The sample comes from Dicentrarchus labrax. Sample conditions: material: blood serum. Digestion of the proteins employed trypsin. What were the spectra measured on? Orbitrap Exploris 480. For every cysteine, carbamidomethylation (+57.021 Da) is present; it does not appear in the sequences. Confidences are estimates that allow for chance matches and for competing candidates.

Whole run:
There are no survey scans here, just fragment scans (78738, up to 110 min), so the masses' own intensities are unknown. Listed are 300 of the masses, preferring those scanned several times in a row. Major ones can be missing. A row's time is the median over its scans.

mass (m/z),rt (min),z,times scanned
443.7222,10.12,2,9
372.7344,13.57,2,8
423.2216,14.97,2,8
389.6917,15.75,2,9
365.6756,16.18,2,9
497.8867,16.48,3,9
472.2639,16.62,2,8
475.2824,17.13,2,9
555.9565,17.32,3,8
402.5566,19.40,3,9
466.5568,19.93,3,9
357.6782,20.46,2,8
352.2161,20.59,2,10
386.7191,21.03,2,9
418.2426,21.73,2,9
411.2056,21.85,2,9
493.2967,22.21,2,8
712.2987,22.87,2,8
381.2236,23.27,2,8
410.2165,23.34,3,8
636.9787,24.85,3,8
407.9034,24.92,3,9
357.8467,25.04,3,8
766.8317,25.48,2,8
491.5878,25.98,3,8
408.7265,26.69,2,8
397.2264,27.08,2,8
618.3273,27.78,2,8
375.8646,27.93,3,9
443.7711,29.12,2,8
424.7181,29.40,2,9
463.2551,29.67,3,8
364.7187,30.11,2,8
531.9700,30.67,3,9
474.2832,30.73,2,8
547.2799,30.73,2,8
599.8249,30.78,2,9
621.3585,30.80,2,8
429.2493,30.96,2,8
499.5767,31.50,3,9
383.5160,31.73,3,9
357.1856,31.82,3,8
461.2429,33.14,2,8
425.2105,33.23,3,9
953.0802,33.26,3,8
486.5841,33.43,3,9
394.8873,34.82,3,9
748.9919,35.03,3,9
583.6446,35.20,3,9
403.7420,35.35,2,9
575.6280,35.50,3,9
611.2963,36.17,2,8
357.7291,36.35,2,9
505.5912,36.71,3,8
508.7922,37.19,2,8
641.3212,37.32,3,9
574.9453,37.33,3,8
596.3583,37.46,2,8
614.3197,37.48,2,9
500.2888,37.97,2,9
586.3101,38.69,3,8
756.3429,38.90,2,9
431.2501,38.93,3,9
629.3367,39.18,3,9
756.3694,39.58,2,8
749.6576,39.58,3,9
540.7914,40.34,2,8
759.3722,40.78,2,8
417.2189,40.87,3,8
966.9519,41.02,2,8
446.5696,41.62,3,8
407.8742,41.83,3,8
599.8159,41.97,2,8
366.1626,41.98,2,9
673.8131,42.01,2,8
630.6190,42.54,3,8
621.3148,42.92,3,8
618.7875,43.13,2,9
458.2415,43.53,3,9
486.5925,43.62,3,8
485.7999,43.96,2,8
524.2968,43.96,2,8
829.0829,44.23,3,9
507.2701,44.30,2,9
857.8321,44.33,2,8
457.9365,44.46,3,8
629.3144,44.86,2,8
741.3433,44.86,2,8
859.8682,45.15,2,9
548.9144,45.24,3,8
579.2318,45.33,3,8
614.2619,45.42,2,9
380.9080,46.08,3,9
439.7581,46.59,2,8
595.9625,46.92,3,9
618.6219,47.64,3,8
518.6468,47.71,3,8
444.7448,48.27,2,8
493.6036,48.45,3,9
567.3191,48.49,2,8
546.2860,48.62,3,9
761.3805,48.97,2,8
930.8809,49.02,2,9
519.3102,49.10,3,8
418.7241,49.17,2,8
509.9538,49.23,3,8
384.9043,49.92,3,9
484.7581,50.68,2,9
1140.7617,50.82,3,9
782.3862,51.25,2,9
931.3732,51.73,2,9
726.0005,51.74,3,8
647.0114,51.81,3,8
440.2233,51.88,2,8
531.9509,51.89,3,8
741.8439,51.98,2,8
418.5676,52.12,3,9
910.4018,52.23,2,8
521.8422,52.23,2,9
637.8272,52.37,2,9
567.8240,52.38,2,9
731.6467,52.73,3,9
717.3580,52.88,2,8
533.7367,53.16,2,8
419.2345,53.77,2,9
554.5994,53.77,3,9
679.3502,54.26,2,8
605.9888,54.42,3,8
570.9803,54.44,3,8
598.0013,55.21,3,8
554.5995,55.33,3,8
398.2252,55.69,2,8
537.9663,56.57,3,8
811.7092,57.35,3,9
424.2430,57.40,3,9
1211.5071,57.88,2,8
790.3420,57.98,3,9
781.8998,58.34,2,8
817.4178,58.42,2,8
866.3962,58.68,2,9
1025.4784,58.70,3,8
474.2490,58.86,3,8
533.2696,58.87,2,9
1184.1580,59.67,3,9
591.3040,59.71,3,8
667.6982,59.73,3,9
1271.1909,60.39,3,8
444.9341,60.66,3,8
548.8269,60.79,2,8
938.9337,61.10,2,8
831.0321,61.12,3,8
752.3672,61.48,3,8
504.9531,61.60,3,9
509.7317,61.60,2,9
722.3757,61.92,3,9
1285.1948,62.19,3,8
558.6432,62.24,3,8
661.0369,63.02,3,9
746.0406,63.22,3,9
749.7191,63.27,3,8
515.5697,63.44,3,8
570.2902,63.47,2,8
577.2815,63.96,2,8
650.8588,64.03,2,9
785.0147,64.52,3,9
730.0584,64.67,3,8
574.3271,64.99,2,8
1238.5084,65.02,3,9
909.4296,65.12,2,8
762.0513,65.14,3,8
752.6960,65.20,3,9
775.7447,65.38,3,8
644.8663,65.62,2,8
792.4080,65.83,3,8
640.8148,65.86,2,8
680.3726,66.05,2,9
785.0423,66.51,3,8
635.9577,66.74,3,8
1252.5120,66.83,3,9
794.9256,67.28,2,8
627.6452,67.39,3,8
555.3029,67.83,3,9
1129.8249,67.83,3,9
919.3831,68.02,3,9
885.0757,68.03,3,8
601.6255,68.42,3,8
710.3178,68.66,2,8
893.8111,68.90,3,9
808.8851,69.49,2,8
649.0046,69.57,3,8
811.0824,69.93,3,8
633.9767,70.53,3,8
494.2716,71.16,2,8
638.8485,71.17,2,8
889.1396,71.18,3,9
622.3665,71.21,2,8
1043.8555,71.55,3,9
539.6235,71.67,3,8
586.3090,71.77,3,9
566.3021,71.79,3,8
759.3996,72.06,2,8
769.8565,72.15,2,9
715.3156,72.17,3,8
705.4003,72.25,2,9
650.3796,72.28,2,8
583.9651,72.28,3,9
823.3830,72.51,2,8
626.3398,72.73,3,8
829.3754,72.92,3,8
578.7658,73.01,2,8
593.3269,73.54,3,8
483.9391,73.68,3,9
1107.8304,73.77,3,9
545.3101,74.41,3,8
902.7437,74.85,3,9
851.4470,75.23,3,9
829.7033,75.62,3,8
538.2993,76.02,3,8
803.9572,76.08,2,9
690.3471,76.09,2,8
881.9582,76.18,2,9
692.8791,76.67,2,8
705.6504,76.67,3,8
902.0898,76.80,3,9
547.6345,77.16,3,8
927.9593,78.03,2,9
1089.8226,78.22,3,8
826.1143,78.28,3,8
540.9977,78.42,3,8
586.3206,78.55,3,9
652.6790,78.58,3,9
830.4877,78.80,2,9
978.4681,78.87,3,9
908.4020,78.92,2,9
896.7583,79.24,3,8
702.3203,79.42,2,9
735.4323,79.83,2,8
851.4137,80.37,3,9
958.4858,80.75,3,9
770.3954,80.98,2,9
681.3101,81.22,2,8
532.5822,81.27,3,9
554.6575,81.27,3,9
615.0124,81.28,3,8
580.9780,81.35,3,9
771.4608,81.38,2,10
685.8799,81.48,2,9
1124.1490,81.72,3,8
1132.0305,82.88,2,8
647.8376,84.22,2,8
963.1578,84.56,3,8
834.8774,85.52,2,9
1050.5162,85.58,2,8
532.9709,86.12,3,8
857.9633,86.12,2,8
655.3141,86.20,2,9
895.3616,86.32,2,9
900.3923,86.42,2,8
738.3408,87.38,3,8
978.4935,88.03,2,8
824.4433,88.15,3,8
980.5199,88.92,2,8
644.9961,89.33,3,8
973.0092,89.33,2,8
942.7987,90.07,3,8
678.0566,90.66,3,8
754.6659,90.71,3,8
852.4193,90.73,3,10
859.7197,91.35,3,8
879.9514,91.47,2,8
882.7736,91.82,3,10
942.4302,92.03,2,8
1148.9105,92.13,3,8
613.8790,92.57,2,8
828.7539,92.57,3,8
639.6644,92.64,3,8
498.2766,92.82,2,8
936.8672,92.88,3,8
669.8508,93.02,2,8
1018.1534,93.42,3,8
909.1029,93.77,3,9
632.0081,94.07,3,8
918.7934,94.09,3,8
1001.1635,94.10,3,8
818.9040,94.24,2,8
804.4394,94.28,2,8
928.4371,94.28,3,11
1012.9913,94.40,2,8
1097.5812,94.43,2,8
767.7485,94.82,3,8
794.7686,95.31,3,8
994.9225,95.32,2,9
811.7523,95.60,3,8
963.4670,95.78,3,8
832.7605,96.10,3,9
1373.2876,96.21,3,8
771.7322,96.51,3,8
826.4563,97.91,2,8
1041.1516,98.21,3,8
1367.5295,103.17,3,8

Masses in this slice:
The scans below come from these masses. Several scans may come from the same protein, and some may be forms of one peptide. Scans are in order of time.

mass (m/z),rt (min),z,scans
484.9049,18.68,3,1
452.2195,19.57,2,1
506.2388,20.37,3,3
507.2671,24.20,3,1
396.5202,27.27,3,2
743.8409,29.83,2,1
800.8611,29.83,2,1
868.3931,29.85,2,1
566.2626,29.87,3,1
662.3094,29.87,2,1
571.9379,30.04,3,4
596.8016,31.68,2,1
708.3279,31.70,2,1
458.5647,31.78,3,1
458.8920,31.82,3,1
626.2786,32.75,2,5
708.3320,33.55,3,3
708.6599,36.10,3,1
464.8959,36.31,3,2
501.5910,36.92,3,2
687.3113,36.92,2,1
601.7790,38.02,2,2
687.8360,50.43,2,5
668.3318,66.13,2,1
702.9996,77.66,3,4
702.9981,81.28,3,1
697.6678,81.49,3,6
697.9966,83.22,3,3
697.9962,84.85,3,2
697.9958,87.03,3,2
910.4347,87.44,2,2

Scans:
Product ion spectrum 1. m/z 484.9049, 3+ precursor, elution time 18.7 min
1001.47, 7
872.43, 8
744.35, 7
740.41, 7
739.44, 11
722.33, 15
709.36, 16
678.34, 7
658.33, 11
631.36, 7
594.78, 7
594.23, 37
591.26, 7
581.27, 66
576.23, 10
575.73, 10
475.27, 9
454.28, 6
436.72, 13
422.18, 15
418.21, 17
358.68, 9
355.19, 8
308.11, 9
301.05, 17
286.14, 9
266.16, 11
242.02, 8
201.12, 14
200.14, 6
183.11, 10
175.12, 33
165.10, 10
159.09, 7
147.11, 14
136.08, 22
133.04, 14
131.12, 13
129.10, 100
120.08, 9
Match: HKWEYKYNER
Certainty: confident, 99%
Could also be: none in contention
Source protein: Sushi domain-containing protein (A0A8C4NNZ1)
Peak identities: y1 175.12 | y3 418.21 | y4 581.27 | y5 709.36 | y5 2+ 355.19 | y7 1001.47 | y9 2+ 658.33 | b2 266.16 | b5 744.35 | b6 872.43 | immonium Y 136.08 | immonium W 159.09

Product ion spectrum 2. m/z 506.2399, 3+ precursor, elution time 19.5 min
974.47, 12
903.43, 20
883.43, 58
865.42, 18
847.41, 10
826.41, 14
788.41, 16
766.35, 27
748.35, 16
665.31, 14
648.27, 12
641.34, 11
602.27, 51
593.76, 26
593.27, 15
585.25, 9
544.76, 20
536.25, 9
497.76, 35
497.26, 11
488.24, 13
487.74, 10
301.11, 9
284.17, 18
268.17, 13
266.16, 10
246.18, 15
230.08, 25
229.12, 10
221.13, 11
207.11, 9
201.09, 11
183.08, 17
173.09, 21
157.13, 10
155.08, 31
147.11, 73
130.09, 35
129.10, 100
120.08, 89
Match: EAIDNADFDNKHK
Certainty: confident, 99%
Could also be: none in contention
Source protein: Sushi domain-containing protein (A0A8C4NNZ1)
Peak identities: y1 147.11 | y2 284.17 | y5 641.34 | y6 788.41 | y7 903.43 | y8 974.47 | y8 2+ 487.74 | y9 2+ 544.76 | y10 2+ 602.27 | b2 201.09 | y1-H2O 129.10 | y1-NH3 130.09 | y2-H2O 266.16 | y9-NH3 2+ 536.25 | y10-H2O 2+ 593.27 | y10-NH3 2+ 593.76 | b2-H2O 183.08 | a2 173.09 | int. ID 229.12 | int. DN 230.08 | int. DNA 301.11 | immonium F 120.08
Probably co-isolated: KGCATFTVK (2+), giving y2 246.18 | b6 665.31 | b7 766.35 | y7 826.41 | b8 865.42 | y8 883.43

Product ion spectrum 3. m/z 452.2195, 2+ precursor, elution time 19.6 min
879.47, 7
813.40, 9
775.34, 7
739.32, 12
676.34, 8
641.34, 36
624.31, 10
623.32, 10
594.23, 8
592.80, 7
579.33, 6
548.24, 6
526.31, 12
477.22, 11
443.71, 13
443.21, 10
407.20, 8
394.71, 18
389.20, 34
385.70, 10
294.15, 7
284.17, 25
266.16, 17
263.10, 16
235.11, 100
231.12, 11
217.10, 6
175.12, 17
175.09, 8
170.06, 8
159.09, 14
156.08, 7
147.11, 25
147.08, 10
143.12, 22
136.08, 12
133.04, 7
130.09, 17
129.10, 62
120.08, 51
Against scan 2, the neutral mass is about 613.27 Da lighter. Recurring here: that scan's y1, y2 and y5.
Match: DFDNKHK
Certainty: confident, 99%
Could also be: none in contention
Source protein: Sushi domain-containing protein (A0A8C4NNZ1)
Peak identities: y1 147.11 | y2 284.17 | y4 526.31 | y5 641.34 | y6 2+ 394.71 | b2 263.10 | y1-H2O 129.10 | y1-NH3 130.09 | y2-H2O 266.16 | y5-H2O 623.32 | y5-NH3 624.31 | y6-H2O 2+ 385.70 | b6-H2O 739.32 | a2 235.11 | precursor-H2O 2+ 443.21 | immonium F 120.08

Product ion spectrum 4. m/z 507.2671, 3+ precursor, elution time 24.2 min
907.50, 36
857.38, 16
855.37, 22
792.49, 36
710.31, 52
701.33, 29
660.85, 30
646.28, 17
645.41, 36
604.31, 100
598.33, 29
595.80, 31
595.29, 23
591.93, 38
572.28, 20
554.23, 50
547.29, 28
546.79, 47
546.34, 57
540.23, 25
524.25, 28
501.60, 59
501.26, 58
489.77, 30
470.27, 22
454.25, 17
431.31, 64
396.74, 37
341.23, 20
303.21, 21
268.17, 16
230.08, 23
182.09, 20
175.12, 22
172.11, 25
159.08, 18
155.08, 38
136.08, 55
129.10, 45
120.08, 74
Match: QAIDNADFVDKRK
Certainty: confident, 99%
Could also be: none in contention
Source protein: Sushi domain-containing protein (A0A8C4NNZ1)
Peak identities: y2 303.21 | y3 431.31 | y4 546.34 | y5 645.41 | y6 2+ 396.74 | y7 907.50 | y7 2+ 454.25 | y8 2+ 489.77 | y9 2+ 546.79 | y10 2+ 604.31 | y11 2+ 660.85 | y1-H2O 129.10 | y10-NH3 2+ 595.80 | b2-H2O 182.09 | b5-H2O 524.25 | b7-H2O 710.31 | b8-H2O 857.38 | a2 172.11 | precursor-H2O 3+ 501.26 | int. DN 230.08 | immonium F 120.08 | precursor-H2O 3+ isotope 501.60

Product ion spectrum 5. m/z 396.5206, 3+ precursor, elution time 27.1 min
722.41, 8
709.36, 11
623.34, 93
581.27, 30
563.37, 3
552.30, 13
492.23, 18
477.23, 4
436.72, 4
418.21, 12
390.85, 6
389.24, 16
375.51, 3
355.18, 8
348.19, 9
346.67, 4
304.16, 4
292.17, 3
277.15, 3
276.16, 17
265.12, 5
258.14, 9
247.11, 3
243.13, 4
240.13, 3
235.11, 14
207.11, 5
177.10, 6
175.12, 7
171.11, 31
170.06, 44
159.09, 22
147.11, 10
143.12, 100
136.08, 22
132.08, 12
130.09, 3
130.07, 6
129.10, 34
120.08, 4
Relative to scan 1, this peptide measures about 265.15 Da lighter. Shared peaks include that scan's y1, y3, y4, y5 and y5 2+.
Match: WEYKYNER
Certainty: confident, 99%
Could also be: none in contention
Source protein: Sushi domain-containing protein (A0A8C4NNZ1)
Peak identities: y1 175.12 | y2 304.16 | y3 418.21 | y4 581.27 | y5 709.36 | y5 2+ 355.18 | y6 2+ 436.72 | y5-NH3 2+ 346.67 | y7-H2O 2+ 492.23 | precursor-NH3 3+ 390.85 | immonium Y 136.08 | immonium W 159.09
Probably co-isolated: AVAYLEK (2+), giving y1 147.11 | b2 171.11 | y2 276.16 | y3 389.24 | y4 552.30 | y5 623.34 | y6 722.41

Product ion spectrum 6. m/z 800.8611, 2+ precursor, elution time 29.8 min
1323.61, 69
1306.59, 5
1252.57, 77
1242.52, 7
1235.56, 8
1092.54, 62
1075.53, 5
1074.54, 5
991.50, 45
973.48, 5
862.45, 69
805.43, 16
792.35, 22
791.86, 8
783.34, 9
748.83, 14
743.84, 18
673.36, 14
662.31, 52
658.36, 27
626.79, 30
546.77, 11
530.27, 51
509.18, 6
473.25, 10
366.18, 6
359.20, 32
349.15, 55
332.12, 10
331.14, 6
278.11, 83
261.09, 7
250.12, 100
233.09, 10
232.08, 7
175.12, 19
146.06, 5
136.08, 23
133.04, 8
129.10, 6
Match: NYACTEGFKGNPSR
Certainty: confident, 99%
Could also be: none in contention
Source protein: Sushi domain-containing protein (A0A8C4NNZ1)
Peak identities: y1 175.12 | y3 359.20 | y4 473.25 | y5 530.27 | y6 658.36 | y7 805.43 | y8 862.45 | y9 991.50 | y10 1092.54 | y10 2+ 546.77 | y11 1252.57 | y11 2+ 626.79 | y12 1323.61 | y12 2+ 662.31 | y13 2+ 743.84 | b2 278.11 | b3 349.15 | b4 509.18 | b11 1242.52 | y9-H2O 973.48 | y10-H2O 1074.54 | y10-NH3 1075.53 | y11-NH3 1235.56 | y12-NH3 1306.59 | b2-NH3 261.09 | b3-H2O 331.14 | b3-NH3 332.12 | a2 250.12 | precursor-H2O 2+ 791.86 | precursor-NH3 2+ 792.35 | int. AC 232.08 | immonium C(cam) 133.04 | immonium Y 136.08

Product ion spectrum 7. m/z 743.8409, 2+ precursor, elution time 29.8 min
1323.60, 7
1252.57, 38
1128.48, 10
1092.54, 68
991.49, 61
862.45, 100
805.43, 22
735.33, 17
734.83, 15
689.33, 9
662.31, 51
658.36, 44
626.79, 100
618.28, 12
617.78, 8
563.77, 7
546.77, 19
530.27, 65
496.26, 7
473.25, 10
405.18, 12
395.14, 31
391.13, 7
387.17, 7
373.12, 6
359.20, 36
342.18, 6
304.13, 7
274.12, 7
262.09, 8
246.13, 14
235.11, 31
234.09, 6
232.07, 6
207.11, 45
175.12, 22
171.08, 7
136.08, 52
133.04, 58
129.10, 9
Relative to scan 6, the neutral mass is about 114.04 Da lighter. Shared peaks include that scan's y8, y9, y10, y10 2+, y11, y11 2+, y12 and y12 2+. Shifted by that mass: scan 6's b3 to 235.11 (b2 here), b4 to 395.14 (b3 here), b11 to 1128.48 (b10 here).
Match: YACTEGFKGNPSR
Certainty: confident, 99%
Could also be: none in contention
Source protein: Sushi domain-containing protein (A0A8C4NNZ1)
Peak identities: y1 175.12 | y3 359.20 | y4 473.25 | y5 530.27 | y6 658.36 | y7 805.43 | y8 862.45 | y9 991.49 | y10 1092.54 | y10 2+ 546.77 | y11 1252.57 | y11 2+ 626.79 | y12 1323.60 | y12 2+ 662.31 | b2 235.11 | b3 395.14 | b10 1128.48 | y3-NH3 342.18 | y11-H2O 2+ 617.78 | y11-NH3 2+ 618.28 | a2 207.11 | precursor-H2O 2+ 734.83 | precursor-NH3 2+ 735.33 | int. AC 232.07 | int. CT-CO 234.09 | int. CT 262.09 | int. CTE-H2O 373.12 | int. CTE 391.13 | immonium C(cam) 133.04 | immonium Y 136.08

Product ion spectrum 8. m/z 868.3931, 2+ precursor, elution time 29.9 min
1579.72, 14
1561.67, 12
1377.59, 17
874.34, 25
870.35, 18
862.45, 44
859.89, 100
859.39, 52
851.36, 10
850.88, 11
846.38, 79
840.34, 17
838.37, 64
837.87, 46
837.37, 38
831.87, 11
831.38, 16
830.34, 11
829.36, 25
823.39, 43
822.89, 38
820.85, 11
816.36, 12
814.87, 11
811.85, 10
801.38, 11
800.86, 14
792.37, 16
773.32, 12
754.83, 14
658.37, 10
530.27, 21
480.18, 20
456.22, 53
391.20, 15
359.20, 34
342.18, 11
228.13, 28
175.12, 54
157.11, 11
Relative to scan 6, the neutral mass is about 135.06 Da heavier. Shared peaks include scan 6's y1, y3, y5, y6 and y8. Moved by the same mass: scan 6's b11 to 1377.59 (b12 here).
Match: INYACTEGFKGNPSR, carrying a sodium ion in place of a proton (+21.982 Da) at an undetermined site
Certainty: probable, 90%
Could also be: none in contention
Source protein: Sushi domain-containing protein (A0A8C4NNZ1)
Peak identities: y1 175.12 | y3 359.20 | y5 530.27 | y6 658.37 | y8 862.45 | y13 2+ 754.83 | y14 2+ 811.85 | b2 228.13 | b3 391.20 | b7 874.34 | b12 1377.59 | b14 1561.67 | y1-H2O 157.11 | y3-NH3 342.18 | y4-NH3 456.22 | precursor-H2O 2+ 859.39 | precursor-NH3 2+ 859.89

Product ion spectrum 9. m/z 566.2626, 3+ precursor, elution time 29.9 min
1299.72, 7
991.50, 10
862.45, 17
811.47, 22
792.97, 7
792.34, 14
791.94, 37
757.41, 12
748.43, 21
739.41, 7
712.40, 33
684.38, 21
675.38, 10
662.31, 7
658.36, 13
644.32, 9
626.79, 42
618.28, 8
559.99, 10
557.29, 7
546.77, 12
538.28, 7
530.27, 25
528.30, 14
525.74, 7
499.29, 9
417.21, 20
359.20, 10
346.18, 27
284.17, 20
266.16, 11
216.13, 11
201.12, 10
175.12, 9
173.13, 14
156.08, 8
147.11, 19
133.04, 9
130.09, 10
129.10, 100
Relative to scan 8, this peptide measures about 39.01 Da lighter. Recurring here: scan 8's y1, y3, y5, y6 and y8. Shifted by that mass, divided by the ion's charge: that scan's y14 2+ to 792.34.
Match: IN(-nh3)YACTEGFKGNPSR
Certainty: likely, 75%
Could also be: none in contention
Source protein: Sushi domain-containing protein (A0A8C4NNZ1), if the peptide is right
Peak identities: y1 175.12 | y3 359.20 | y5 530.27 | y6 658.36 | y8 862.45 | y9 991.50 | y10 2+ 546.77 | y11 2+ 626.79 | y12 2+ 662.31 | y14 2+ 792.34 | y11-NH3 2+ 618.28 | a3 346.18 | immonium C(cam) 133.04

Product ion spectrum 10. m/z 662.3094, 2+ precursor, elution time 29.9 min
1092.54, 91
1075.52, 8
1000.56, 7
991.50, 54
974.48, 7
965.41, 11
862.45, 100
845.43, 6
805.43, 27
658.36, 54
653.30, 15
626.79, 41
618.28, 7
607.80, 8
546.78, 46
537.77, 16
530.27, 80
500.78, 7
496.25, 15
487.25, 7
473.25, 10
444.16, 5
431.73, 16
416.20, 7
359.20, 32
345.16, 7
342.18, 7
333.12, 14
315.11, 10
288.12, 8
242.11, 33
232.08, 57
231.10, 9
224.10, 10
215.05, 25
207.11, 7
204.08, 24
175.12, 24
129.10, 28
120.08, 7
Compared with scan 7, this peptide measures about 163.06 Da lighter. Recurring here: scan 7's y5, y6, y7, y8, y9, y10, y10 2+ and y11 2+. Shifted by that mass: scan 7's b3 to 232.08 (b2 here), b10 to 965.41 (b9 here).
Match: ACTEGFKGNPSR
Certainty: confident, 99%
Could also be: none in contention
Source protein: Sushi domain-containing protein (A0A8C4NNZ1)
Peak identities: y1 175.12 | y3 359.20 | y4 473.25 | y5 530.27 | y6 658.36 | y7 805.43 | y8 862.45 | y8 2+ 431.73 | y9 991.50 | y9 2+ 496.25 | y10 1092.54 | y10 2+ 546.78 | y11 2+ 626.79 | b2 232.08 | b3 333.12 | b9 965.41 | y3-NH3 342.18 | y8-NH3 845.43 | y9-NH3 974.48 | y9-H2O 2+ 487.25 | y10-NH3 1075.52 | y10-H2O 2+ 537.77 | y11-NH3 2+ 618.28 | b3-H2O 315.11 | b4-H2O 444.16 | a2 204.08 | precursor-H2O 2+ 653.30 | int. TE 231.10 | int. TEG 288.12 | immonium F 120.08

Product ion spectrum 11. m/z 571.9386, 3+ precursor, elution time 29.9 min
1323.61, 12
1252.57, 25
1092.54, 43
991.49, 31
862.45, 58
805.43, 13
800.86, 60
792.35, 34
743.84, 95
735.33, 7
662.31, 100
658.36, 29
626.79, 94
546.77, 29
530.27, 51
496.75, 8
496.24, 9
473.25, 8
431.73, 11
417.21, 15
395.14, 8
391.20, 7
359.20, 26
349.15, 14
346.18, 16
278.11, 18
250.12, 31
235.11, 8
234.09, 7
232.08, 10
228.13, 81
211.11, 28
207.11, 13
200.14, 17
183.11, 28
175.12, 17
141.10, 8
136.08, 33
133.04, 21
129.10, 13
Compared with scan 8, the neutral mass is about 21.98 Da lighter. Shared peaks include scan 8's b2, b3, y1, y3, y5, y6 and y8. Moved by the same mass, divided by the ion's charge: that scan's y13 2+ to 743.84, y14 2+ to 800.86.
Match: INYACTEGFKGNPSR
Certainty: confident, 99%
Could also be: none in contention
Source protein: Sushi domain-containing protein (A0A8C4NNZ1)
Peak identities: y1 175.12 | y3 359.20 | y4 473.25 | y5 530.27 | y6 658.36 | y7 805.43 | y8 862.45 | y8 2+ 431.73 | y9 991.49 | y10 1092.54 | y10 2+ 546.77 | y11 1252.57 | y11 2+ 626.79 | y12 1323.61 | y12 2+ 662.31 | y13 2+ 743.84 | y14 2+ 800.86 | b2 228.13 | b3 391.20 | y13-NH3 2+ 735.33 | y14-NH3 2+ 792.35 | b2-NH3 211.11 | a2 200.14 | int. YA-CO 207.11 | int. AC 232.08 | int. YA 235.11 | int. NY-CO 250.12 | int. NY 278.11 | int. NYA 349.15 | int. YAC 395.14 | immonium C(cam) 133.04 | immonium Y 136.08

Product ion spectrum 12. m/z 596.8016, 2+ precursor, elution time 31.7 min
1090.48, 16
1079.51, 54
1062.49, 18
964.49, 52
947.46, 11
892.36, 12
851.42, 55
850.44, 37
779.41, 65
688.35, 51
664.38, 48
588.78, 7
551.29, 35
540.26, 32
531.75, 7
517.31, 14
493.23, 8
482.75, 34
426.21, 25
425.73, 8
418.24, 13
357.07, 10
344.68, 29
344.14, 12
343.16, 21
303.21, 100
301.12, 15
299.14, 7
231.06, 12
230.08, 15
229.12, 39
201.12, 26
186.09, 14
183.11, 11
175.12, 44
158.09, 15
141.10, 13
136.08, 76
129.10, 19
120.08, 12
Match: IDNADFVDKR
Certainty: confident, 99%
Could also be: none in contention
Source protein: Sushi domain-containing protein (A0A8C4NNZ1)
Peak identities: y1 175.12 | y2 303.21 | y3 418.24 | y4 517.31 | y5 664.38 | y6 779.41 | y7 850.44 | y7 2+ 425.73 | y8 964.49 | y8 2+ 482.75 | y9 1079.51 | y9 2+ 540.26 | b2 229.12 | b3 343.16 | y1-NH3 158.09 | y8-NH3 947.46 | y9-NH3 1062.49 | y9-NH3 2+ 531.75 | a2 201.12 | int. NA 186.09 | int. DN 230.08 | immonium F 120.08

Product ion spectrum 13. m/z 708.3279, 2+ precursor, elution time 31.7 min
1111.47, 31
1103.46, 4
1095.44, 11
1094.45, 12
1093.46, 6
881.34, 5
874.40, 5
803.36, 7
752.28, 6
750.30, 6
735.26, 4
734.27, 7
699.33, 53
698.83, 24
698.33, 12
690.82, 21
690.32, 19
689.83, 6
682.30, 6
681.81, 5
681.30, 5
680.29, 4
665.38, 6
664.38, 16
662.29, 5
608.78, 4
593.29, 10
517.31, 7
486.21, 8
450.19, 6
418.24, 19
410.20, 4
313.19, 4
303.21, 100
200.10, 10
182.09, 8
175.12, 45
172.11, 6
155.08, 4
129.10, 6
Match: unknown

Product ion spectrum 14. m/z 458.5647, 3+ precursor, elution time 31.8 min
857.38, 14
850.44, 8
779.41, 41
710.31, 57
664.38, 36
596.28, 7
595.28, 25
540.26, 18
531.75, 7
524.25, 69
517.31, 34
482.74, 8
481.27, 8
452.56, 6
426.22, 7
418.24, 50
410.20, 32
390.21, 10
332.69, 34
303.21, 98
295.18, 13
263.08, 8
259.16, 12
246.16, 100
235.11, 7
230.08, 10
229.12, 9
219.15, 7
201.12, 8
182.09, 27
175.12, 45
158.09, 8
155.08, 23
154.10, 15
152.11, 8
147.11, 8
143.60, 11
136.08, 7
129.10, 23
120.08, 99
Match: QAID(-h2o)NADFVDKR
Certainty: unlikely, 35%
Could also be: none in contention
Source protein: Sushi domain-containing protein (A0A8C4NNZ1), if the peptide is right
Peak identities: y1 175.12 | y2 303.21 | y2 2+ 152.11 | y3 418.24 | y4 517.31 | y4 2+ 259.16 | y5 664.38 | y5 2+ 332.69 | y6 779.41 | y6 2+ 390.21 | y7 850.44 | y8 2+ 482.74 | b4 410.20 | b5 524.25 | b6 595.28 | b7 710.31 | b8 857.38 | y1-NH3 158.09 | y2-NH3 2+ 143.60 | b2-H2O 182.09 | b3-H2O 295.18 | precursor-H2O 3+ 452.56 | immonium F 120.08

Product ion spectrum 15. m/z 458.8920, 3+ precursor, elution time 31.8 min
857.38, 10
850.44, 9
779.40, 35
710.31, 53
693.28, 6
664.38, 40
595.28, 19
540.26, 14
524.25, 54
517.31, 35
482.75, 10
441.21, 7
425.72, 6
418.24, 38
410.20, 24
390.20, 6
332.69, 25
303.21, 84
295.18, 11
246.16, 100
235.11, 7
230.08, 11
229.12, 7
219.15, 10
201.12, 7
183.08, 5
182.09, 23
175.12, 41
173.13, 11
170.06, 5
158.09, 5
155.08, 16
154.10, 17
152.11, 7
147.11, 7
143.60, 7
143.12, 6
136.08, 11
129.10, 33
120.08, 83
Compared with scan 12, this peptide measures about 182.07 Da heavier. Shared peaks include scan 12's y3, y4, y5, y6, y7, y7 2+, y8 2+ and y9 2+.
Match: (pyro)-QAIDNADFVDKR
Certainty: confident, 99%
Could also be: none in contention
Source protein: Sushi domain-containing protein (A0A8C4NNZ1)
Peak identities: y1 175.12 | y2 303.21 | y2 2+ 152.11 | y3 418.24 | y4 517.31 | y5 664.38 | y5 2+ 332.69 | y6 779.40 | y6 2+ 390.20 | y7 850.44 | y7 2+ 425.72 | y8 2+ 482.75 | y9 2+ 540.26 | b2 183.08 | y1-NH3 158.09 | y2-NH3 2+ 143.60 | b7-H2O 693.28 | a2 155.08 | int. ID-CO 201.12 | int. ID 229.12 | int. DN 230.08 | immonium F 120.08

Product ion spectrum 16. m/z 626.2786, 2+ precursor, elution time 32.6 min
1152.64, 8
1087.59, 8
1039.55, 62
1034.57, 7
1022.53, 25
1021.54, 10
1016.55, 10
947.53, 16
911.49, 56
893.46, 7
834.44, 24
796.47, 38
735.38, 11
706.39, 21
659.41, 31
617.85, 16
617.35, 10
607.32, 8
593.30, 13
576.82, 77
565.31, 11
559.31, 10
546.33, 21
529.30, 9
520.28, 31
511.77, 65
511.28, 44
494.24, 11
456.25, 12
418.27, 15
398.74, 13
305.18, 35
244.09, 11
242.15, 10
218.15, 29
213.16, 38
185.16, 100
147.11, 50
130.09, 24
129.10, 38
Match: EAIDNADFDNK
Certainty: possible, 60%
Could also be: none in contention
Source protein: Sushi domain-containing protein (A0A8C4NNZ1), if the peptide is right
Peak identities: y1 147.11 | y1-H2O 129.10 | y1-NH3 130.09

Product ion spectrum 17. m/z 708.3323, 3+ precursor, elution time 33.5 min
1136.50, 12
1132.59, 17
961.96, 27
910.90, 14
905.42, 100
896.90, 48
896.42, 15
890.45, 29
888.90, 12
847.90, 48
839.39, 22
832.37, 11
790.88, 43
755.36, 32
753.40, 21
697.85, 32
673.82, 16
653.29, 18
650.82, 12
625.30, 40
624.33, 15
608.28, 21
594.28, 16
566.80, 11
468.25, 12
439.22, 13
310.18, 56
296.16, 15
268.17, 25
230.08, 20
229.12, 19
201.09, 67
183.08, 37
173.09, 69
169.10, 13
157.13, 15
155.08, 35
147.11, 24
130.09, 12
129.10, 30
Relative to scan 2, this peptide measures about 606.28 Da heavier. Shared peaks include scan 2's b2 and y1. Shifted by that mass, divided by the ion's charge: scan 2's y2 to 890.45 (y6 here), y8 2+ to 790.88 (y12 2+ here), y9 2+ to 847.90 (y13 2+ here), y10 2+ to 905.42 (y14 2+ here).
Match: EAIDNADFDNKHKWEYK
Certainty: confident, 99%
Could also be: none in contention
Source protein: Sushi domain-containing protein (A0A8C4NNZ1)
Peak identities: y1 147.11 | y2 310.18 | y3 439.22 | y4 625.30 | y5 753.40 | y6 890.45 | y8 1132.59 | y8 2+ 566.80 | y10 2+ 697.85 | y11 2+ 755.36 | y12 2+ 790.88 | y13 2+ 847.90 | y14 2+ 905.42 | y15 2+ 961.96 | b2 201.09 | y1-H2O 129.10 | y1-NH3 130.09 | y4-NH3 608.28 | y13-NH3 2+ 839.39 | y14-NH3 2+ 896.90 | b2-H2O 183.08 | b3-H2O 296.16 | a2 173.09 | int. ID 229.12 | int. DN 230.08

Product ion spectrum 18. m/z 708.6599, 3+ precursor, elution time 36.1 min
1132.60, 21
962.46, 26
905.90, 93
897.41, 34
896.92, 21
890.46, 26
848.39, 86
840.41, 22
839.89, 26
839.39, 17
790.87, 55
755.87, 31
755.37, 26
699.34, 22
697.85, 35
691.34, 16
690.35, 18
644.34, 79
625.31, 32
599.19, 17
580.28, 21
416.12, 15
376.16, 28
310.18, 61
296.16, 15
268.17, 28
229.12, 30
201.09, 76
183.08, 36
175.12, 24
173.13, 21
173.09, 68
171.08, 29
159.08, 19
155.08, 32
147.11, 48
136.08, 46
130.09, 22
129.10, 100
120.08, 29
Against scan 17, the neutral mass is about 0.98 Da heavier. Shared peaks include that scan's y1, y2, y4, y6, y8, y10 2+, y11 2+ and y12 2+. Shifted by that mass, divided by the ion's charge: that scan's y13 2+ to 848.39, y14 2+ to 905.90, y15 2+ to 962.46.
Match: EAIDN(deam)ADFDNKHKWEYK
Certainty: confident, 98%
Could also be: none in contention
Source protein: Sushi domain-containing protein (A0A8C4NNZ1)
Peak identities: y1 147.11 | y2 310.18 | y4 625.31 | y6 890.46 | y8 1132.60 | y10 2+ 697.85 | y11 2+ 755.37 | y12 2+ 790.87 | y13 2+ 848.39 | y14 2+ 905.90 | y15 2+ 962.46 | b2 201.09 | y1-H2O 129.10 | y1-NH3 130.09 | y13-H2O 2+ 839.39 | y13-NH3 2+ 839.89 | y14-H2O 2+ 896.92 | b2-H2O 183.08 | b3-H2O 296.16 | a2 173.09 | int. ID 229.12 | immonium F 120.08 | immonium Y 136.08 | y14-H2O 2+ isotope 897.41

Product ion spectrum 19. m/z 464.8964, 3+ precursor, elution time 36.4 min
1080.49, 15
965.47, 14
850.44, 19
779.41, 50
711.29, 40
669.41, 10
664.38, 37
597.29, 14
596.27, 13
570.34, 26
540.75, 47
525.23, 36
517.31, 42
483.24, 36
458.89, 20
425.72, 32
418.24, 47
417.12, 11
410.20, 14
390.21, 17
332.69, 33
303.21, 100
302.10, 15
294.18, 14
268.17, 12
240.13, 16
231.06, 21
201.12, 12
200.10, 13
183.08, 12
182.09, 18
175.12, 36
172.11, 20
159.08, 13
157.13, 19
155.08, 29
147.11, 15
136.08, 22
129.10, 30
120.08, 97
Compared with scan 15, this peptide measures about 18.01 Da heavier. The peaks in common include scan 15's y3, y4, y5, y5 2+, y6, y6 2+, y7 and y7 2+.
Match: QAIDN(deam)ADFVDKR
Certainty: confident, 99%
Could also be: none in contention
Source protein: Sushi domain-containing protein (A0A8C4NNZ1)
Peak identities: y1 175.12 | y2 303.21 | y3 418.24 | y4 517.31 | y5 664.38 | y5 2+ 332.69 | y6 779.41 | y6 2+ 390.21 | y7 850.44 | y7 2+ 425.72 | y8 965.47 | y8 2+ 483.24 | y9 1080.49 | y9 2+ 540.75 | y10 2+ 597.29 | b2 200.10 | b2-H2O 182.09 | b2-NH3 183.08 | b4-H2O 410.20 | b5-H2O 525.23 | b6-H2O 596.27 | b7-H2O 711.29 | a2 172.11 | precursor-H2O 3+ 458.89 | int. DN(deam) 231.06 | int. DN(deam)A 302.10 | int. DN(deam)AD 417.12 | immonium F 120.08

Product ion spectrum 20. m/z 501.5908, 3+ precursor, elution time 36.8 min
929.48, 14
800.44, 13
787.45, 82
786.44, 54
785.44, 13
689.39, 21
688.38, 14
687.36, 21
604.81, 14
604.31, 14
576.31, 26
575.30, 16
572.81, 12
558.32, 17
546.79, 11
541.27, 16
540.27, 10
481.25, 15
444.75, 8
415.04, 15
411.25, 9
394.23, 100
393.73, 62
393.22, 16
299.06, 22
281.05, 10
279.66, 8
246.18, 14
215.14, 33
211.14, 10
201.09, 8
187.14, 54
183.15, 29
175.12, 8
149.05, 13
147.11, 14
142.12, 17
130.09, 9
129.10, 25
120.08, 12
Match: (pyro)-QAIDNADFVDKRK
Certainty: probable, 90%
Could also be: none in contention
Source protein: Sushi domain-containing protein (A0A8C4NNZ1)
Peak identities: y1 147.11 | y9 2+ 546.79 | y10 2+ 604.31 | y1-H2O 129.10 | y1-NH3 130.09 | y8-NH3 2+ 481.25 | y12-H2O 2+ 687.36 | immonium F 120.08 | y10 2+ isotope 604.81
Probably co-isolated: M(ox)DVSKEIEFHVR (3+), giving y1 175.12 | y3 411.25 | y4 558.32 | y6 800.44 | y7 929.48

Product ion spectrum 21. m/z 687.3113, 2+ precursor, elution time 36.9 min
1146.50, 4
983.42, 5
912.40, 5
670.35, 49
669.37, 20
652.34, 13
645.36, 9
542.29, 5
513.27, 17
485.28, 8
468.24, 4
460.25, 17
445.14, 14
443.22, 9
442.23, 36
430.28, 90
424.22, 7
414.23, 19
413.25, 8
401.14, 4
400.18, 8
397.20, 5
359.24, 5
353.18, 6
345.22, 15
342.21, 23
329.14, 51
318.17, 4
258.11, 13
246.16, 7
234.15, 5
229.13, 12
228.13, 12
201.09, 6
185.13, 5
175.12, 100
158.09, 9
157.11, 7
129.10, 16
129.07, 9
Compared with scan 11, this peptide measures about 340.19 Da lighter. Recurring here: scan 11's b2. Moved by the same mass: that scan's y6 to 318.17 (y3 here), y11 to 912.40 (y8 here), y12 to 983.42 (y9 here).
Match: INYACTEGFKGN
Certainty: likely, 75%
Could also be: none in contention
Source protein: Sushi domain-containing protein (A0A8C4NNZ1), if the peptide is right
Peak identities: y3 318.17 | y8 912.40 | y9 983.42 | y10 1146.50 | b2 228.13

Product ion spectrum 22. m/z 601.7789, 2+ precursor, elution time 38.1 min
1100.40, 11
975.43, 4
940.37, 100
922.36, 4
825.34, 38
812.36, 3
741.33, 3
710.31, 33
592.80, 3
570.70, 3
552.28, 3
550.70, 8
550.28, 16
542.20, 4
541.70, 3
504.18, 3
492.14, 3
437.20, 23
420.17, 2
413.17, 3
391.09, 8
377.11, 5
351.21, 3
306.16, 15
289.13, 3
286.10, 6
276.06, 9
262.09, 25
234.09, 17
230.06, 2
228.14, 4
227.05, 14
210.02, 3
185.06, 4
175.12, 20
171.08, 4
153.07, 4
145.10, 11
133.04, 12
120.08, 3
Against scan 11, the neutral mass is about 511.25 Da lighter. The peaks in common include scan 11's b2. Shifted by that mass: scan 11's y8 to 351.21 (y3 here), y11 to 741.33 (y6 here), y12 to 812.36 (y7 here).
Match: INYACTEGFK
Certainty: probable, 90%
Could also be: none in contention
Source protein: Sushi domain-containing protein (A0A8C4NNZ1)
Peak identities: y3 351.21 | y6 741.33 | y7 812.36 | y8 975.43 | b2 228.14 | immonium F 120.08 | immonium C(cam) 133.04

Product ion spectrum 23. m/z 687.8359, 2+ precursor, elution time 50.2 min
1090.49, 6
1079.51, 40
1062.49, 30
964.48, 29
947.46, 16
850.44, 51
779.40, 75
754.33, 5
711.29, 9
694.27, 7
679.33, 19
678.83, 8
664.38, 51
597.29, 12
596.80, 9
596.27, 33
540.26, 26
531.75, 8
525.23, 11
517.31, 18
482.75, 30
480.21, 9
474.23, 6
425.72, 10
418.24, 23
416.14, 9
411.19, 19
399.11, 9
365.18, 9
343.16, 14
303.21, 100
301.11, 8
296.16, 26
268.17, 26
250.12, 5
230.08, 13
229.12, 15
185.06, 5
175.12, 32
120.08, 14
The same neutral mass as scan 15, at another charge, but 18 min later. Recurring here: scan 15's y3, y4, y5, y6, y7, y7 2+, y8 2+ and y9 2+.
Match: (pyro)-QAIDNADFVDKR
Certainty: confident, 99%
Could also be: none in contention
Source protein: Sushi domain-containing protein (A0A8C4NNZ1)
Peak identities: y1 175.12 | y2 303.21 | y3 418.24 | y4 517.31 | y5 664.38 | y6 779.40 | y7 850.44 | y7 2+ 425.72 | y8 964.48 | y8 2+ 482.75 | y9 1079.51 | y9 2+ 540.26 | y10 2+ 596.80 | b3 296.16 | b4 411.19 | b5 525.23 | b6 596.27 | b7 711.29 | y8-NH3 947.46 | y8-NH3 2+ 474.23 | y9-NH3 1062.49 | y9-NH3 2+ 531.75 | b7-NH3 694.27 | a3 268.17 | precursor-H2O 2+ 678.83 | precursor-NH3 2+ 679.33 | int. ID 229.12 | int. DN 230.08 | int. DNA 301.11 | int. IDN 343.16 | int. DNAD 416.14 | immonium F 120.08

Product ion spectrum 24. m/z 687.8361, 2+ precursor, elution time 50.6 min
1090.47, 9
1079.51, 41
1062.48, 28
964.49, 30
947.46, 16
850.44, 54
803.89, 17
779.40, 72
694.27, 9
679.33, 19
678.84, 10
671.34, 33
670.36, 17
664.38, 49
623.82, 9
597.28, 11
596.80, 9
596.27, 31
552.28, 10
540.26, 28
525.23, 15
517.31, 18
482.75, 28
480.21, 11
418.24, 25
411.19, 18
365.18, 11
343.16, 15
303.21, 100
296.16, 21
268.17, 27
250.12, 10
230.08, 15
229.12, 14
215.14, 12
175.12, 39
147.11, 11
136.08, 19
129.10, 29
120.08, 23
Same precursor as scan 23 and at about the same time. Shared peaks include scan 23's y5, y6, y7, y8, y8 2+, y9, y9 2+ and y10 2+.
Match: (pyro)-QAIDNADFVDKR
Certainty: confident, 99%
Could also be: none in contention
Source protein: Sushi domain-containing protein (A0A8C4NNZ1)
Peak identities: y1 175.12 | y2 303.21 | y3 418.24 | y4 517.31 | y5 664.38 | y6 779.40 | y7 850.44 | y8 964.49 | y8 2+ 482.75 | y9 1079.51 | y9 2+ 540.26 | y10 2+ 596.80 | b3 296.16 | b4 411.19 | b5 525.23 | b6 596.27 | y8-NH3 947.46 | y9-NH3 1062.48 | b7-NH3 694.27 | a3 268.17 | precursor-H2O 2+ 678.84 | int. ID 229.12 | int. DN 230.08 | int. IDN 343.16 | immonium F 120.08

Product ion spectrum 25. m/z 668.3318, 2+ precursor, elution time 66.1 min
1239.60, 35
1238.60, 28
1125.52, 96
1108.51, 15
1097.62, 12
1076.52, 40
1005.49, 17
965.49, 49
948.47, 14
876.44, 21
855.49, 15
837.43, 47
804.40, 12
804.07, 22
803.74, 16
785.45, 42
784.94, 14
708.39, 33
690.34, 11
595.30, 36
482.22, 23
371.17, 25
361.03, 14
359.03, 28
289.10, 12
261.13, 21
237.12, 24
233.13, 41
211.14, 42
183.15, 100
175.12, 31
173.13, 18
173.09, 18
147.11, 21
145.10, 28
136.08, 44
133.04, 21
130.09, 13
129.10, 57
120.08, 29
Match: PLCQEIICFR
Certainty: confident, 99%
Could also be: none in contention
Source protein: Sushi domain-containing protein (A0A8C4NNZ1)
Peak identities: y1 175.12 | y3 482.22 | y4 595.30 | y5 708.39 | y6 837.43 | y7 965.49 | y8 1125.52 | y9 1238.60 | b2 211.14 | b3 371.17 | y7-NH3 948.47 | a2 183.15 | int. CQ 289.10 | immonium F 120.08 | immonium C(cam) 133.04 | y9 isotope 1239.60

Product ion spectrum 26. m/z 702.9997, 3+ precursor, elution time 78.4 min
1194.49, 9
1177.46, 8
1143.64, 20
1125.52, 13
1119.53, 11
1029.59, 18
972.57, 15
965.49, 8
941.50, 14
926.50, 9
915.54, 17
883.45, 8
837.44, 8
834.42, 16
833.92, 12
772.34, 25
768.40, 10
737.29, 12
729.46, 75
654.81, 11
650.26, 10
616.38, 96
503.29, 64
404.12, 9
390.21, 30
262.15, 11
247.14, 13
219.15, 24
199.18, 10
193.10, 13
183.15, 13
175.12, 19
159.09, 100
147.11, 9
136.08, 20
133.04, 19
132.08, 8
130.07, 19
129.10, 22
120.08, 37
Match: DRW(ox)SPNPLCQEIICFR
Certainty: unlikely, 35%
Could also be: none in contention
Source protein: Sushi domain-containing protein (A0A8C4NNZ1), if the peptide is right
Peak identities: y1 175.12 | y6 837.44 | y7 965.49 | y8 1125.52 | b6 772.34 | immonium F 120.08 | immonium C(cam) 133.04 | immonium W 159.09

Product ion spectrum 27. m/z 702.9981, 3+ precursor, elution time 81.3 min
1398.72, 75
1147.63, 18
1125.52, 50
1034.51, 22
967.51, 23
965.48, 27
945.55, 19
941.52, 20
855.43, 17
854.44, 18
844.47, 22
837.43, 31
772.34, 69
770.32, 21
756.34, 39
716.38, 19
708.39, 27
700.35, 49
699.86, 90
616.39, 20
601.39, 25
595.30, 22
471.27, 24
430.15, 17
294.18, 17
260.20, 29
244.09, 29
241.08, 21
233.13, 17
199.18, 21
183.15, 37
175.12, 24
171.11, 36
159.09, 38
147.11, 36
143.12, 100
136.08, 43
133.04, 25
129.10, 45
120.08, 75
Match: DRW(ox)SPNPLCQEIICFR
Certainty: unlikely, 30%
Could also be: none in contention
Source protein: Sushi domain-containing protein (A0A8C4NNZ1), if the peptide is right
Peak identities: y1 175.12 | y4 595.30 | y5 708.39 | y6 837.43 | y7 965.48 | y8 1125.52 | b6 772.34 | immonium F 120.08 | immonium C(cam) 133.04 | immonium W 159.09

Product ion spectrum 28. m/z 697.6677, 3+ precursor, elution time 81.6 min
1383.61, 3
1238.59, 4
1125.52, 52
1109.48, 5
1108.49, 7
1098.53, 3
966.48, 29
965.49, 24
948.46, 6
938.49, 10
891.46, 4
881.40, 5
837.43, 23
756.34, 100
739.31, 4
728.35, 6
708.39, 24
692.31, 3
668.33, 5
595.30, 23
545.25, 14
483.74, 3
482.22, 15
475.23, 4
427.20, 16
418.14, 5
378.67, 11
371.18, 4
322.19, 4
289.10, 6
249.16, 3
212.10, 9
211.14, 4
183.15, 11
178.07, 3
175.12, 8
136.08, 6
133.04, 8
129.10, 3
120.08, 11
Compared with scan 25, the neutral mass is about 755.33 Da heavier. Shared peaks include that scan's y1, y3, y4, y5, y6, y7 and y8. Shifted by that mass: that scan's b2 to 966.48 (b8 here).
Match: DRWSPNPLCQEIICFR
Certainty: confident, 99%
Could also be: none in contention
Source protein: Sushi domain-containing protein (A0A8C4NNZ1)
Peak identities: y1 175.12 | y2 322.19 | y3 482.22 | y4 595.30 | y5 708.39 | y6 837.43 | y7 965.49 | y8 1125.52 | y10 2+ 668.33 | b4 545.25 | b6 756.34 | b6 2+ 378.67 | b7 2+ 427.20 | b8 966.48 | b8 2+ 483.74 | b11 1383.61 | b11 2+ 692.31 | b6-NH3 739.31 | b8-H2O 948.46 | b8-NH3 2+ 475.23 | b9-H2O 1108.49 | b9-NH3 1109.48 | a6 728.35 | a8 938.49 | int. PL-CO 183.15 | int. PL 211.14 | int. PN 212.10 | int. CQ 289.10 | int. PLC 371.18 | int. CQE 418.14 | immonium F 120.08 | immonium C(cam) 133.04

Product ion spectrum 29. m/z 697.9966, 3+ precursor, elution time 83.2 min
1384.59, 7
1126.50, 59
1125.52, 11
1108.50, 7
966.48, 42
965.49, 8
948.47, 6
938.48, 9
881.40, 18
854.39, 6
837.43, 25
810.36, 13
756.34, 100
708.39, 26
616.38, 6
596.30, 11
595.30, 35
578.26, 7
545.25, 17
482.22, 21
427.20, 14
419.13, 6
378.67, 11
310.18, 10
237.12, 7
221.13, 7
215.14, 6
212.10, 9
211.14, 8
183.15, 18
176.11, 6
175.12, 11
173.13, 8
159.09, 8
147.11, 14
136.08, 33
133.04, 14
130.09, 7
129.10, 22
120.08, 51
Relative to scan 28, the neutral mass is about 0.99 Da heavier. The peaks in common include that scan's b6 2+, b7 2+, b8, y1, y3, y4, y5 and y6. Moved by the same mass: scan 28's b11 to 1384.59.
Match: DRWSPNPLCQ(deam)EIICFR
Certainty: probable, 90%
Could also be: DRWSPNPLCQEIICFR picked at isotope +1 [unlikely, 5%]
The 1 Da shift has two readings: isotope or deamidation.
Source protein: Sushi domain-containing protein (A0A8C4NNZ1)
Peak identities (top candidate): y1 175.12 | y3 482.22 | y4 595.30 | y5 708.39 | y6 837.43 | b4 545.25 | b6 756.34 | b6 2+ 378.67 | b7 2+ 427.20 | b8 966.48 | b9 1126.50 | b11 1384.59 | b8-H2O 948.47 | b9-H2O 1108.50 | a8 938.48 | int. PL-CO 183.15 | int. PL 211.14 | int. PN 212.10 | int. CQ(deam)E 419.13 | immonium F 120.08 | immonium C(cam) 133.04 | immonium W 159.09

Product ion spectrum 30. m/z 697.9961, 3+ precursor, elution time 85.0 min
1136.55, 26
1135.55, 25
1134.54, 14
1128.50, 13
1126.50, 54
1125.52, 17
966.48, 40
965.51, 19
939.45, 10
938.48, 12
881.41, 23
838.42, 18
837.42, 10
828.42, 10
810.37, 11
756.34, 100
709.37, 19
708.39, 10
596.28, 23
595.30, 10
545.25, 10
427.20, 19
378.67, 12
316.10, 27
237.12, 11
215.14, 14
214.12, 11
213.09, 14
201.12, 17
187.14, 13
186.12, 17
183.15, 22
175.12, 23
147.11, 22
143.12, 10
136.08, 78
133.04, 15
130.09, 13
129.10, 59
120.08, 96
Same precursor as scan 29, but 2 min later. The peaks in common include that scan's b6 2+, b7 2+, b8, b9, y1, y4, y5 and y6.
Match: DRWSPNPLCQ(deam)EIICFR
Certainty: probable, 90%
Could also be: none in contention
Source protein: Sushi domain-containing protein (A0A8C4NNZ1)
Peak identities: y1 175.12 | y4 595.30 | y5 708.39 | y6 837.42 | b4 545.25 | b6 756.34 | b6 2+ 378.67 | b7 2+ 427.20 | b8 966.48 | b9 1126.50 | a8 938.48 | immonium F 120.08 | immonium C(cam) 133.04

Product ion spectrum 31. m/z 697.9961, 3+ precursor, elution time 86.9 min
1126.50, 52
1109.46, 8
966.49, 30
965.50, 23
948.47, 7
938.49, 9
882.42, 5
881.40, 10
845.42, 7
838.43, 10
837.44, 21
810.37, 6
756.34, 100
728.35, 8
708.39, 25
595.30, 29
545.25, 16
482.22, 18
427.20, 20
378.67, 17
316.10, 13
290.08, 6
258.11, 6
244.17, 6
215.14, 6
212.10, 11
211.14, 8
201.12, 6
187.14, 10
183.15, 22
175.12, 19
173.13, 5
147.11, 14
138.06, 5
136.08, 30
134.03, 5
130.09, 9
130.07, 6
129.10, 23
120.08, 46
The same precursor as scan 30, but 2 min later. The peaks in common include scan 30's b6 2+, b7 2+, b8, b9, y1, y4, y5 and y6.
Match: DRWSPNPLCQ(deam)EIICFR
Certainty: confident, 98%
Could also be: none in contention
Source protein: Sushi domain-containing protein (A0A8C4NNZ1)
Peak identities: y1 175.12 | y3 482.22 | y4 595.30 | y5 708.39 | y6 837.44 | b4 545.25 | b6 756.34 | b6 2+ 378.67 | b7 2+ 427.20 | b8 966.49 | b9 1126.50 | b8-H2O 948.47 | a6 728.35 | a8 938.49 | int. PL-CO 183.15 | int. PL 211.14 | int. PN 212.10 | int. CQ(deam) 290.08 | immonium F 120.08

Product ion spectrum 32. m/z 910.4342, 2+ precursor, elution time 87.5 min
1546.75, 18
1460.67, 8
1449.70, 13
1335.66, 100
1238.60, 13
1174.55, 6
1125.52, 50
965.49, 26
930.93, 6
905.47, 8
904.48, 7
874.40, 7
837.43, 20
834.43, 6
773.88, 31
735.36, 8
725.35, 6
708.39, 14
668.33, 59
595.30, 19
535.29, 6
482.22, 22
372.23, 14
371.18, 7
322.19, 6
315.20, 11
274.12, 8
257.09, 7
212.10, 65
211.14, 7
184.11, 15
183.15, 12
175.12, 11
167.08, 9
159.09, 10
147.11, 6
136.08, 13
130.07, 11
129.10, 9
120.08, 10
Against scan 28, this peptide measures about 271.13 Da lighter. Shared peaks include that scan's y2, y3, y4, y5, y6, y7, y8 and y10 2+. Moved by the same mass: that scan's b4 to 274.12 (b2 here).
Match: WSPNPLCQEIICFR
Certainty: confident, 99%
Could also be: none in contention
Source protein: Sushi domain-containing protein (A0A8C4NNZ1)
Peak identities: y1 175.12 | y2 322.19 | y3 482.22 | y4 595.30 | y5 708.39 | y6 837.43 | y7 965.49 | y8 1125.52 | y9 1238.60 | y10 1335.66 | y10 2+ 668.33 | y11 1449.70 | y11 2+ 725.35 | y12 1546.75 | y12 2+ 773.88 | b2 274.12 | b3 371.18 | int. PL-CO 183.15 | int. PN-CO 184.11 | int. PL 211.14 | int. PN 212.10 | immonium F 120.08 | immonium W 159.09

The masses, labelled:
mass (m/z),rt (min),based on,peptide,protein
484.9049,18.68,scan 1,HKWEYKYNER,Sushi domain-containing protein (A0A8C4NNZ1)
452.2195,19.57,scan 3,DFDNKHK,Sushi domain-containing protein (A0A8C4NNZ1)
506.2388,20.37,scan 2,EAIDNADFDNKHK,Sushi domain-containing protein (A0A8C4NNZ1)
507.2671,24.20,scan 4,QAIDNADFVDKRK,Sushi domain-containing protein (A0A8C4NNZ1)
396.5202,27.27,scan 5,WEYKYNER,Sushi domain-containing protein (A0A8C4NNZ1)
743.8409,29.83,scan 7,YACTEGFKGNPSR,Sushi domain-containing protein (A0A8C4NNZ1)
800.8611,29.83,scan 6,NYACTEGFKGNPSR,Sushi domain-containing protein (A0A8C4NNZ1)
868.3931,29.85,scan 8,"INYACTEGFKGNPSR and a sodium ion in place of a proton (+21.982 Da), position not fixed by the fragments",Sushi domain-containing protein (A0A8C4NNZ1)
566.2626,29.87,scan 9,IN(-nh3)YACTEGFKGNPSR (uncertain),"Sushi domain-containing protein (A0A8C4NNZ1), if the peptide is right"
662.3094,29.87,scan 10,ACTEGFKGNPSR,Sushi domain-containing protein (A0A8C4NNZ1)
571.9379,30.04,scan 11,INYACTEGFKGNPSR,Sushi domain-containing protein (A0A8C4NNZ1)
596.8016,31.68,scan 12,IDNADFVDKR,Sushi domain-containing protein (A0A8C4NNZ1)
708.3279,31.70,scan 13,no label,-
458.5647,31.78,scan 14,QAID(-h2o)NADFVDKR (only a guess),"Sushi domain-containing protein (A0A8C4NNZ1), if the peptide is right"
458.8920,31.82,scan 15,(pyro)-QAIDNADFVDKR,Sushi domain-containing protein (A0A8C4NNZ1)
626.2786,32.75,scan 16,EAIDNADFDNK (uncertain),"Sushi domain-containing protein (A0A8C4NNZ1), if the peptide is right"
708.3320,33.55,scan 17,EAIDNADFDNKHKWEYK,Sushi domain-containing protein (A0A8C4NNZ1)
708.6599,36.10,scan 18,EAIDN(deam)ADFDNKHKWEYK,Sushi domain-containing protein (A0A8C4NNZ1)
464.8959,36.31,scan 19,QAIDN(deam)ADFVDKR,Sushi domain-containing protein (A0A8C4NNZ1)
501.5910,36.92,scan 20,(pyro)-QAIDNADFVDKRK,Sushi domain-containing protein (A0A8C4NNZ1)
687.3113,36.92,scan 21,INYACTEGFKGN (uncertain),"Sushi domain-containing protein (A0A8C4NNZ1), if the peptide is right"
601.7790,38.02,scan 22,INYACTEGFK,Sushi domain-containing protein (A0A8C4NNZ1)
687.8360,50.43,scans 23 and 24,(pyro)-QAIDNADFVDKR,Sushi domain-containing protein (A0A8C4NNZ1)
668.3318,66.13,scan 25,PLCQEIICFR,Sushi domain-containing protein (A0A8C4NNZ1)
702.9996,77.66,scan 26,DRW(ox)SPNPLCQEIICFR (only a guess),"Sushi domain-containing protein (A0A8C4NNZ1), if the peptide is right"
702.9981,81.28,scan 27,DRW(ox)SPNPLCQEIICFR (only a guess),"Sushi domain-containing protein (A0A8C4NNZ1), if the peptide is right"
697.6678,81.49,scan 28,DRWSPNPLCQEIICFR,Sushi domain-containing protein (A0A8C4NNZ1)
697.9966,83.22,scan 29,DRWSPNPLCQ(deam)EIICFR,Sushi domain-containing protein (A0A8C4NNZ1)
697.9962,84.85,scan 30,DRWSPNPLCQ(deam)EIICFR,Sushi domain-containing protein (A0A8C4NNZ1)
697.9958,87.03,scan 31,DRWSPNPLCQ(deam)EIICFR,Sushi domain-containing protein (A0A8C4NNZ1)
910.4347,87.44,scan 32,WSPNPLCQEIICFR,Sushi domain-containing protein (A0A8C4NNZ1)

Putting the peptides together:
- Scans 1, 2, 3, 4, 5, 6, 7, 8, 10, 11, 12, 15, 17, 18, 19, 20, 22, 23, 24, 25, 28, 29, 30, 31 and 32: 16 peptides of Sushi domain-containing protein (A0A8C4NNZ1). These scans cover residues 381-409, 418-432 and 504-524 of its 1129 residues. Scans 9, 14, 16, 21, 26 and 27 may belong here too.